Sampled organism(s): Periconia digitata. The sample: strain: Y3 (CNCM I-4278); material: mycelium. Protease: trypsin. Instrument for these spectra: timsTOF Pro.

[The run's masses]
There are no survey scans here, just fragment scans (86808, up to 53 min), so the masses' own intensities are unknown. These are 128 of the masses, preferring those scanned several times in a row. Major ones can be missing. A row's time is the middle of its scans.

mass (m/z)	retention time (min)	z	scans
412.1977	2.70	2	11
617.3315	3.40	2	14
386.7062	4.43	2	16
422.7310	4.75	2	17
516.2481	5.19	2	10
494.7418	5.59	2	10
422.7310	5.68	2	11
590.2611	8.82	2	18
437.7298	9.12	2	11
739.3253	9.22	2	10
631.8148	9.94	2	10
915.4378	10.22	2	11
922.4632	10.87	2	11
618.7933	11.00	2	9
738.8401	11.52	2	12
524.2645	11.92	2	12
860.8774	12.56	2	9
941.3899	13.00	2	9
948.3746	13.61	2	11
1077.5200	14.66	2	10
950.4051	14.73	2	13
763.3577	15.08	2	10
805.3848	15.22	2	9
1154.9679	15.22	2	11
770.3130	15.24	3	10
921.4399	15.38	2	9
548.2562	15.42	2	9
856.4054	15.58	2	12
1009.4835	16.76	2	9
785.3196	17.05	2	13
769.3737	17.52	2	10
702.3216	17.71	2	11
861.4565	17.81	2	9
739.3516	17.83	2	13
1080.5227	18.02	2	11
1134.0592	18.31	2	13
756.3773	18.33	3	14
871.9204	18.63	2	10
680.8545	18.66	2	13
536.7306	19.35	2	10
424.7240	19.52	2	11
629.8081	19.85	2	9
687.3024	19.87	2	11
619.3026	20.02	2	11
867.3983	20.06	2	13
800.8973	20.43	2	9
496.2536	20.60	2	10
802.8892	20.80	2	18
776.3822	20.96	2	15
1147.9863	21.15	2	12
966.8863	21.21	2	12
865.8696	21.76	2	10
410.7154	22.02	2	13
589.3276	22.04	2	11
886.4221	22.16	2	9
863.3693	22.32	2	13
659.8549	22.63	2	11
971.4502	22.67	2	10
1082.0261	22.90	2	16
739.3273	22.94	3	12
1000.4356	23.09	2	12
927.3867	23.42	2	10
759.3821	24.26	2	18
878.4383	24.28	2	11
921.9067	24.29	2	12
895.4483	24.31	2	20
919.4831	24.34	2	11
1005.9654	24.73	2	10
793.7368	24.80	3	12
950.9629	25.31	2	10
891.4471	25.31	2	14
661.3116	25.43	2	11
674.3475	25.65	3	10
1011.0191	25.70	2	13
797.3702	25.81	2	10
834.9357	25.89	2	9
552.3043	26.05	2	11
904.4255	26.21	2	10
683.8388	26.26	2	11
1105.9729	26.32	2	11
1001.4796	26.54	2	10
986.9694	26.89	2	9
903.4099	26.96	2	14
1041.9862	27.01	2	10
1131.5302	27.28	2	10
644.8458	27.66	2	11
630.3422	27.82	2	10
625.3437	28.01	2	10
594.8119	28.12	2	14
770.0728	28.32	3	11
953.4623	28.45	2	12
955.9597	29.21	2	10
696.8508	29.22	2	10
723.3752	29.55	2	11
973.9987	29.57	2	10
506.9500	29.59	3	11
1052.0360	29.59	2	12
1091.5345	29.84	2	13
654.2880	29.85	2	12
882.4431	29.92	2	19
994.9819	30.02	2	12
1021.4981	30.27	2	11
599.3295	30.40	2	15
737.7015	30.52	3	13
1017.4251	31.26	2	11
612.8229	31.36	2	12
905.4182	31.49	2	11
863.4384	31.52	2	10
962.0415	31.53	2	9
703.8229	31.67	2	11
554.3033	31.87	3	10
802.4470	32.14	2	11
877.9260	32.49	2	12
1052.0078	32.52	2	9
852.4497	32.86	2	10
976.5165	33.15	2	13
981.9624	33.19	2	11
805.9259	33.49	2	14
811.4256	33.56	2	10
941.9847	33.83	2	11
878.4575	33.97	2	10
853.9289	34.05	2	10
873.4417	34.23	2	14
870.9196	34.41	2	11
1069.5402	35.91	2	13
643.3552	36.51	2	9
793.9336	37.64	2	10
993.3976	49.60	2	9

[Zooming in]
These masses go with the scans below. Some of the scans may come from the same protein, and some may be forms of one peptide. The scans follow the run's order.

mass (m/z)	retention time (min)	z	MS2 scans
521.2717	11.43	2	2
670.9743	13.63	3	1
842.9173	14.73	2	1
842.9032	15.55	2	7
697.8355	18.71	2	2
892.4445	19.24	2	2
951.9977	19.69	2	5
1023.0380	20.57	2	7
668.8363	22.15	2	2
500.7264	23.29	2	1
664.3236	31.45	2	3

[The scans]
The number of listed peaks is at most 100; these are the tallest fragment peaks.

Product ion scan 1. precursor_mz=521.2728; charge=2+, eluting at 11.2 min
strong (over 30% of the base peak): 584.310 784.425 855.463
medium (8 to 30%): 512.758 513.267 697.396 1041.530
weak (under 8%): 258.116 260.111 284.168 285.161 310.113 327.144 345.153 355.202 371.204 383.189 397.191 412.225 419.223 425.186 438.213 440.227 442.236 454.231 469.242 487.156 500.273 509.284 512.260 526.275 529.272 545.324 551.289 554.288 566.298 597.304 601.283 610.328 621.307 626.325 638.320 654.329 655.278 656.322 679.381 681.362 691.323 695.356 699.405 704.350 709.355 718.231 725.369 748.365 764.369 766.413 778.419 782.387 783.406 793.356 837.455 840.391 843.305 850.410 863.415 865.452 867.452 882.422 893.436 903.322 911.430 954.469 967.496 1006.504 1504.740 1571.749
Labelled peaks:
284.168 → y2 +HK
355.202 → y3 +A
442.236 → y4 +S
513.267 → y5 +A
584.310 → y6 +A
697.396 → y7 +L
784.425 → y8 +S
855.463 → y9 +A
345.153 → b3 +WAS
529.272 → b5 +LA
566.298 → y6-H2O
679.381 → y7-H2O
766.413 → y8-H2O
837.455 → y9-H2O
419.223 → y9-H2O 2+
327.144 → b3-H2O
440.227 → b4-H2O
512.260 → p-H2O 2+
512.758 → p-NH3 2+
Peptide: WASLAASAHK (99%)

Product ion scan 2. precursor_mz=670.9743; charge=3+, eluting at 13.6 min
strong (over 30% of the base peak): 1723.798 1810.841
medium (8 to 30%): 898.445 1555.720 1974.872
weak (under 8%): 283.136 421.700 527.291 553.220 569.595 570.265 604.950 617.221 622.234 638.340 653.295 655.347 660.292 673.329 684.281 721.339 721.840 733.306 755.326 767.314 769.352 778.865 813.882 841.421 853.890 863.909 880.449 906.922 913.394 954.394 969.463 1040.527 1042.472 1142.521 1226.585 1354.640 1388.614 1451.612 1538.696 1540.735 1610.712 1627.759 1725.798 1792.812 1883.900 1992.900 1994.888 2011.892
Labelled peaks:
527.291 → y5
655.347 → y6 +Q
841.421 → y7 +W
898.445 → y8 +G
1040.527 → y10 +AA
1226.585 → y12 +GE
1354.640 → y13 +Q
721.339 → y14 2+ +S
1555.720 → y15 +N
813.882 → y16 2+ +A
1723.798 → y17 +P
1810.841 → y18 +S
880.449 → y8-H2O
1538.696 → y15-NH3
769.352 → y15-H2O 2+
853.890 → y17-NH3 2+
1792.812 → y18-H2O
553.220 → b6-NH3
767.314 → b8-H2O
283.136 → internal PAN
Peptide: EASPANSQGEAAGWQSVGHK (99%)

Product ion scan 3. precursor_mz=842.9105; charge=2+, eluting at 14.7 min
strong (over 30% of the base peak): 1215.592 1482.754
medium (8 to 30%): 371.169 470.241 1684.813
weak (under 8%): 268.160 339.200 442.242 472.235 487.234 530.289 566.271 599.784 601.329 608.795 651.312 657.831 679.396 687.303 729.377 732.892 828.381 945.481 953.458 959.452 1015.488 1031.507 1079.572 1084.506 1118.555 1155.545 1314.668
Labelled peaks:
530.289 → y5
601.329 → y6 +A
729.377 → y7 +Q
1031.507 → y10 +SSQ
1118.555 → y11 +S
1215.592 → y12 +P
1314.668 → y13 +V
657.831 → y13 2+
1482.754 → y15 +PA
371.169 → b4
470.241 → b5 +V
828.381 → b9
1084.506 → b11 +QQ
1155.545 → b12 +A
599.784 → y12-NH3 2+
Peptide: AMPAVPSSSQQAPSQAK (99%)

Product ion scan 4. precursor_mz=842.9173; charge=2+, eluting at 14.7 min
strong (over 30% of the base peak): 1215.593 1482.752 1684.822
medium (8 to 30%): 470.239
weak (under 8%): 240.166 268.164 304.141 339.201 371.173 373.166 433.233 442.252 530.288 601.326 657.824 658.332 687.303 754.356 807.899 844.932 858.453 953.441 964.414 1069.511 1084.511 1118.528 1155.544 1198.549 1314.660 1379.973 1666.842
The same precursor as scan 3 and at about the same time. The peaks in common include scan 3's b11, b12, y5, y6, y12, y13, y13 2+ and y15.
Labelled peaks:
433.233 → y4
530.288 → y5 +P
601.326 → y6 +A
1118.528 → y11
1215.593 → y12 +P
1314.660 → y13 +V
657.824 → y13 2+
1482.752 → y15 +PA
371.173 → b4
470.239 → b5 +V
1084.511 → b11
1155.544 → b12 +A
1198.549 → y12-NH3
1684.822 → p
268.164 → internal PAV
Peptide: AMPAVPSSSQQAPSQAK (90%)

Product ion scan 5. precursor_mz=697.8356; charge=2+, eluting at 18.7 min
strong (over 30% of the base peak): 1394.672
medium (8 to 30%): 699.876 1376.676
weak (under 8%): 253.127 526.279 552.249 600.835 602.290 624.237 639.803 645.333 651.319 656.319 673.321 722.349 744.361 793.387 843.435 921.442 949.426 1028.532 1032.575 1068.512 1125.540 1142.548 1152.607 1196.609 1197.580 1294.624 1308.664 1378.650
Labelled peaks:
253.127 → y2 +PH
552.249 → y5 +NAN
651.319 → y6 +V
722.349 → y7 +A
793.387 → y8 +A
921.442 → y9 +Q
1068.512 → y10 +F
1125.540 → y11 +G
602.290 → b6
673.321 → b7 +A
744.361 → b8 +A
843.435 → b9 +V
1142.548 → b12 +NAN
645.333 → a7
1394.672 → p
Peptide: TPAGFQAAVNANPH (99%)

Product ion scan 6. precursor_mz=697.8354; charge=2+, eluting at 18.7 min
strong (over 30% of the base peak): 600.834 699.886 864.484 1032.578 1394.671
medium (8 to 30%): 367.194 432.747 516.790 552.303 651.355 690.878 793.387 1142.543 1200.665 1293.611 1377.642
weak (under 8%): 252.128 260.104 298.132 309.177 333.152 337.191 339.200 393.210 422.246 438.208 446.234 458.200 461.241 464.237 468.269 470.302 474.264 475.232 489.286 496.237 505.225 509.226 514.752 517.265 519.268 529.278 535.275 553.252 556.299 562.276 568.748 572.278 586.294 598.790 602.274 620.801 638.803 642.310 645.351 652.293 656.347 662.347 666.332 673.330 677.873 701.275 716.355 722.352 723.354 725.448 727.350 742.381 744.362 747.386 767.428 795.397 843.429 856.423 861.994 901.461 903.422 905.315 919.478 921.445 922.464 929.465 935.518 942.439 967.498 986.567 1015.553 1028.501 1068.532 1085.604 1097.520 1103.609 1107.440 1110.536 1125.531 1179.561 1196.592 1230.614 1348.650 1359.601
Same precursor as scan 5 and at about the same time. The peaks in common include that scan's b8, b9, b12, y7, y8, y9, y10 and y11.
Labelled peaks:
438.208 → y4
722.352 → y7 +AVN
793.387 → y8 +A
921.445 → y9 +Q
1068.532 → y10 +F
1125.531 → y11 +G
1196.592 → y12 +A
598.790 → y12 2+
1293.611 → y13 +P
673.330 → b7
744.362 → b8 +A
843.429 → b9 +V
1028.501 → b11 +NA
1142.543 → b12 +N
1179.561 → y12-NH3
638.803 → y13-NH3 2+
252.128 → b3-H2O
727.350 → b8-NH3
1394.671 → p
Peptide: TPAGFQAAVNANPH (90%)

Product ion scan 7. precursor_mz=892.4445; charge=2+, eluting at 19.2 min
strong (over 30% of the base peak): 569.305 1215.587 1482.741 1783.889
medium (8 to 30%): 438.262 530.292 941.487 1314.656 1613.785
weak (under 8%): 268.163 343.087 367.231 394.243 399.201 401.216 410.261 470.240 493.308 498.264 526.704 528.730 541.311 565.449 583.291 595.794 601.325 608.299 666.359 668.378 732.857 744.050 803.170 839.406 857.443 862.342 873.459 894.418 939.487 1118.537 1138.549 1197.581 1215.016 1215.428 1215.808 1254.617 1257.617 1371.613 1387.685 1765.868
Compared with scan 4, the neutral mass is about 99.05 Da heavier. Shared peaks include scan 4's y5, y6, y11, y12, y13 and y15. Moved by the same mass: that scan's b5 to 569.305 (b6 here), b12 to 1254.617 (b13 here).
Labelled peaks:
530.292 → y5
601.325 → y6 +A
857.443 → y8 +QQ
1118.537 → y11 +SSS
1215.587 → y12 +P
608.299 → y12 2+
1314.656 → y13 +V
1482.741 → y15 +PA
1613.785 → y16 +M
399.201 → b4
470.240 → b5 +A
569.305 → b6 +V
666.359 → b7 +P
1254.617 → b13
1197.581 → y12-H2O
541.311 → a6
1783.889 → p
268.163 → internal PAV
Peptide: VAMPAVPSSSQQAPSQAK (99%)

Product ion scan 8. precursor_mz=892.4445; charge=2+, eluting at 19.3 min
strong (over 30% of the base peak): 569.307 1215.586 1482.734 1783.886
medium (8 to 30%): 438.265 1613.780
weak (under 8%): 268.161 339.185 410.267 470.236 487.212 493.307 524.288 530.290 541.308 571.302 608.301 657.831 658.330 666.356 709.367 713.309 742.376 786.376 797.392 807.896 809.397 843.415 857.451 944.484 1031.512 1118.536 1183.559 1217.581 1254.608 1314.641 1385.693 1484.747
The same precursor as scan 7 and at about the same time. Recurring here: that scan's y5, y8, y11, y12, y12 2+, y13, y15 and y16.
Labelled peaks:
530.290 → y5
857.451 → y8 +QQA
944.484 → y9 +S
1031.512 → y10 +S
1118.536 → y11 +S
1215.586 → y12 +P
608.301 → y12 2+
1314.641 → y13 +V
657.831 → y13 2+
1385.693 → y14 +A
1482.734 → y15 +P
1613.780 → y16 +M
470.236 → b5
569.307 → b6 +V
666.356 → b7 +P
1183.559 → b12
1254.608 → b13 +A
1783.886 → p
268.161 → internal PAV
487.212 → internal PSSSQ
Peptide: VAMPAVPSSSQQAPSQAK (99%)

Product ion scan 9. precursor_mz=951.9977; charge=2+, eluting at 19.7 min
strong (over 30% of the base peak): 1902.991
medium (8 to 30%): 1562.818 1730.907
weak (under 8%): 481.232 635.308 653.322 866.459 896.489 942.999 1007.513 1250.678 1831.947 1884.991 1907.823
Labelled peaks:
896.489 → y9
1250.678 → y13
1562.818 → y16 +PSQ
1730.907 → y18 +PA
1831.947 → y19 +T
653.322 → b7
1007.513 → b11
635.308 → b7-H2O
942.999 → p-H2O 2+
1902.991 → p
Peptide: ATPAPSQPSAVPAQVSAPAR (90%)

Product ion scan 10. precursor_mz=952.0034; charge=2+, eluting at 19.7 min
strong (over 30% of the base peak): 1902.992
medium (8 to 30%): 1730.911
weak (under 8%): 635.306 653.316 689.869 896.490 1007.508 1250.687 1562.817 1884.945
Same precursor as scan 9 and at about the same time. Recurring here: that scan's b7, b11, y9, y13, y16 and y18.
Labelled peaks:
896.490 → y9
1250.687 → y13
689.869 → y14 2+ +Q
1562.817 → y16 +PS
1730.911 → y18 +PA
653.316 → b7
1007.508 → b11
635.306 → b7-H2O
1902.992 → p
Peptide: ATPAPSQPSAVPAQVSAPAR (90%)

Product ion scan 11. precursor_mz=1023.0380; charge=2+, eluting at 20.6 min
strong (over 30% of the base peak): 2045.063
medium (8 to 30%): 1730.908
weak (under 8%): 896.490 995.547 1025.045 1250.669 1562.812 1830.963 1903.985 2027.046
Compared with scan 10, this peptide measures about 142.07 Da heavier. Shared peaks include scan 10's y9, y13, y16 and y18.
Labelled peaks:
896.490 → y9
995.547 → y10 +V
1250.669 → y13 +PSA
1562.812 → y16 +PSQ
1730.908 → y18 +PA
2045.063 → p
Peptide: AAATPAPSQPSAVPAQVSAPAR (60%)

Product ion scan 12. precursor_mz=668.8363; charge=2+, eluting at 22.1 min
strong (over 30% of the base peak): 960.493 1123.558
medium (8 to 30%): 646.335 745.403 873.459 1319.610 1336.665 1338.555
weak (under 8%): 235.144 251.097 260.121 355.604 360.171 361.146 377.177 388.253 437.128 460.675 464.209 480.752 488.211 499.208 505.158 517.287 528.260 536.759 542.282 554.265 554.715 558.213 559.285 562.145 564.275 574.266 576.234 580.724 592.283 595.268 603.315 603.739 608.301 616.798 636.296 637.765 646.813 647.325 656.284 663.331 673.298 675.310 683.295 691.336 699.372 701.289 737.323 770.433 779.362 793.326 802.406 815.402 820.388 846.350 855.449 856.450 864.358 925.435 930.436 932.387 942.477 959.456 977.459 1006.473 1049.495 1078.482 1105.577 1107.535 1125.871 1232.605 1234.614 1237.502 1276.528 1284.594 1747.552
Labelled peaks:
388.253 → y4
517.287 → y5 +E
646.335 → y6 +E
745.403 → y7 +V
873.459 → y8 +Q
960.493 → y9 +S
480.752 → y9 2+
1123.558 → y10 +Y
377.177 → b3 +NVY
464.209 → b4 +S
691.336 → b6 +QV
820.388 → b7 +E
855.449 → y8-H2O
856.450 → y8-NH3
942.477 → y9-H2O
574.266 → b5-H2O
932.387 → b8-NH3
1336.665 → p
Peptide: NVYSQVEEGALK (99%)

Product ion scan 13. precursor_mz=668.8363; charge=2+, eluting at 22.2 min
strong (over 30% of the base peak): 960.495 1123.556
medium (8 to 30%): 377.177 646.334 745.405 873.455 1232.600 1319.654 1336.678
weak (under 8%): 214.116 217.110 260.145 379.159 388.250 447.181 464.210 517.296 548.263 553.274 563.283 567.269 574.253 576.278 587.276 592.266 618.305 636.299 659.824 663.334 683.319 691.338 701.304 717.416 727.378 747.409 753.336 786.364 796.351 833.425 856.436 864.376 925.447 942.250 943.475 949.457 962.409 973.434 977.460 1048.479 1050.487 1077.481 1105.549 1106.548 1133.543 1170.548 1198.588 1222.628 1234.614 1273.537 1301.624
The same precursor as scan 12 and at about the same time. Recurring here: scan 12's b6, y4, y5, y6, y7, y8, y9 and y10.
Labelled peaks:
388.250 → y4
517.296 → y5 +E
646.334 → y6 +E
745.405 → y7 +V
873.455 → y8 +Q
960.495 → y9 +S
1123.556 → y10 +Y
1222.628 → y11 +V
214.116 → b2 +NV
377.177 → b3 +Y
464.210 → b4 +S
592.266 → b5 +Q
691.338 → b6 +V
1077.481 → b10
856.436 → y8-NH3
943.475 → y9-NH3
1105.549 → y10-H2O
1106.548 → y10-NH3
553.274 → y10-H2O 2+
447.181 → b4-NH3
574.253 → b5-H2O
659.824 → p-H2O 2+
379.159 → internal YSQ
Peptide: NVYSQVEEGALK (99%)

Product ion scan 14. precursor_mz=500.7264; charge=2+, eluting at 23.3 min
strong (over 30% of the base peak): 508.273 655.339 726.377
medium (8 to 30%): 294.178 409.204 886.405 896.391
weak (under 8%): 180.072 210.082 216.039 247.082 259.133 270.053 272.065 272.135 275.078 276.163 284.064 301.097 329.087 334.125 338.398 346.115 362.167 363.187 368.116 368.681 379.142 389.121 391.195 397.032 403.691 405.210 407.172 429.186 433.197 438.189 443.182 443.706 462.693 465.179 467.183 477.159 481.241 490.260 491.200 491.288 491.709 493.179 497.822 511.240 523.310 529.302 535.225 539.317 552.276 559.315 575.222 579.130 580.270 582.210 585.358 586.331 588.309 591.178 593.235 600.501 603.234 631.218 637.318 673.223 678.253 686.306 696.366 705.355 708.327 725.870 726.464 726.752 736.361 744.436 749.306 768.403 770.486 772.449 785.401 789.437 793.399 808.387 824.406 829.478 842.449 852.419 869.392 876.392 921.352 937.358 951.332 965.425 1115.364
Labelled peaks:
294.178 → y2 +FK
409.204 → y3 +D
508.273 → y4 +V
655.339 → y5 +F
726.377 → y6 +A
886.405 → y7 +C(cam)
443.706 → y7 2+
275.078 → b2 +NC(cam)
346.115 → b3 +A
493.179 → b4 +F
391.195 → y3-H2O
490.260 → y4-H2O
329.087 → b3-NH3
575.222 → b5-NH3
247.082 → a2
362.167 → internal FVD
379.142 → internal C(cam)AF
Peptide: NC(cam)AFVDFK (99%)

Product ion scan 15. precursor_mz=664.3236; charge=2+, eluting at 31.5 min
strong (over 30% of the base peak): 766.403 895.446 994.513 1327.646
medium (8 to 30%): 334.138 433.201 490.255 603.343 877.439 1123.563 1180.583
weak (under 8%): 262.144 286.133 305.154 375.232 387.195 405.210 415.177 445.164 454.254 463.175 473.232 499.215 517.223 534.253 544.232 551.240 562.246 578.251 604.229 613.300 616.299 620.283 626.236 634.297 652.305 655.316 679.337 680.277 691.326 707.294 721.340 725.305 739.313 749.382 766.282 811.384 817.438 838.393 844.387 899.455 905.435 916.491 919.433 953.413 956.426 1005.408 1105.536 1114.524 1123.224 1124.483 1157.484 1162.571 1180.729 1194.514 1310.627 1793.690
Labelled peaks:
262.144 → y2 +SR
375.232 → y3 +I
490.255 → y4 +D
603.343 → y5 +L
766.403 → y6 +Y
895.446 → y7 +E
994.513 → y8 +V
1123.563 → y9 +E
1180.583 → y10 +G
334.138 → b3 +FGE
433.201 → b4 +V
562.246 → b5 +E
725.305 → b6 +Y
838.393 → b7 +L
953.413 → b8 +D
473.232 → y4-NH3
749.382 → y6-NH3
877.439 → y7-H2O
1105.536 → y9-H2O
1162.571 → y10-H2O
544.232 → b5-H2O
707.294 → b6-H2O
405.210 → a4
534.253 → a5
655.316 → p-H2O 2+
1327.646 → p
415.177 → internal GEVE
Peptide: FGEVEYLDISR (99%)

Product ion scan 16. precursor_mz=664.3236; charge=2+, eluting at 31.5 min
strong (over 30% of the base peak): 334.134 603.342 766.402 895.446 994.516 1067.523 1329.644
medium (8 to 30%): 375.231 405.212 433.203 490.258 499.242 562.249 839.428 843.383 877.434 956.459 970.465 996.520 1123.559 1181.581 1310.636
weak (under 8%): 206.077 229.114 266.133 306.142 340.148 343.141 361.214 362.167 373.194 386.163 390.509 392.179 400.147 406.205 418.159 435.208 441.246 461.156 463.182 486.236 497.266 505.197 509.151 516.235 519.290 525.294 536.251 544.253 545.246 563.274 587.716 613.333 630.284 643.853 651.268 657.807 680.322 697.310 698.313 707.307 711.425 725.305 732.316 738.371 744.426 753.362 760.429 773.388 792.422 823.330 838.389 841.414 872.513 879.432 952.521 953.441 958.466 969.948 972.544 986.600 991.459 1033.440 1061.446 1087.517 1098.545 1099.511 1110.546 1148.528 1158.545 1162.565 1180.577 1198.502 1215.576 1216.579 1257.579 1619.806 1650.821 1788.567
Same precursor as scan 15 and at about the same time. Shared peaks include that scan's y3, y4, y5, y6, y7, y8, y9 and y10.
Labelled peaks:
375.231 → y3 +ISR
490.258 → y4 +D
603.342 → y5 +L
766.402 → y6 +Y
895.446 → y7 +E
994.516 → y8 +V
1123.559 → y9 +E
1180.577 → y10 +G
334.134 → b3 +FGE
433.203 → b4 +V
562.249 → b5 +E
725.305 → b6 +Y
838.389 → b7 +L
877.434 → y7-H2O
1162.565 → y10-H2O
707.307 → b6-H2O
306.142 → a3
405.212 → a4
697.310 → a6
392.179 → internal VEY
Peptide: FGEVEYLDISR (99%)

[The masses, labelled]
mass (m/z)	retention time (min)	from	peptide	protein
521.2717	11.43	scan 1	WASLAASAHK	Uncharacterized protein (A0A9W4UK71)
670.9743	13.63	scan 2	EASPANSQGEAAGWQSVGHK	Uncharacterized protein (A0A9W4UK71)
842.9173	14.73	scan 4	AMPAVPSSSQQAPSQAK	Uncharacterized protein (A0A9W4UK71)
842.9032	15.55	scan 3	AMPAVPSSSQQAPSQAK	Uncharacterized protein (A0A9W4UK71)
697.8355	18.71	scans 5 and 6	TPAGFQAAVNANPH	Uncharacterized protein (A0A9W4UK71)
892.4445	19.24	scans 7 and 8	VAMPAVPSSSQQAPSQAK	Uncharacterized protein (A0A9W4UK71)
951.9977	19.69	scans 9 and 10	ATPAPSQPSAVPAQVSAPAR	Uncharacterized protein (A0A9W4UK71)
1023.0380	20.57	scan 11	AAATPAPSQPSAVPAQVSAPAR (uncertain)	Uncharacterized protein (A0A9W4UK71), if the peptide is right
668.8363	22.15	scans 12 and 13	NVYSQVEEGALK	Uncharacterized protein (A0A9W4UK71)
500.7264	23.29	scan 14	NC(cam)AFVDFK	Uncharacterized protein (A0A9W4UK71)
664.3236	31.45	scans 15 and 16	FGEVEYLDISR	Uncharacterized protein (A0A9W4UK71)

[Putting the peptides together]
- Scans 1, 2, 3, 4, 5, 6, 7, 8, 9, 10, 12, 13, 14, 15 and 16: 9 peptides of Uncharacterized protein (PDIGIT_LOCUS8828, A0A9W4UK71). These scans cover residues 311-338, 341-380, 403-414, 420-430 and 433-454 of its 515 residues. Scan 11 may belong here too.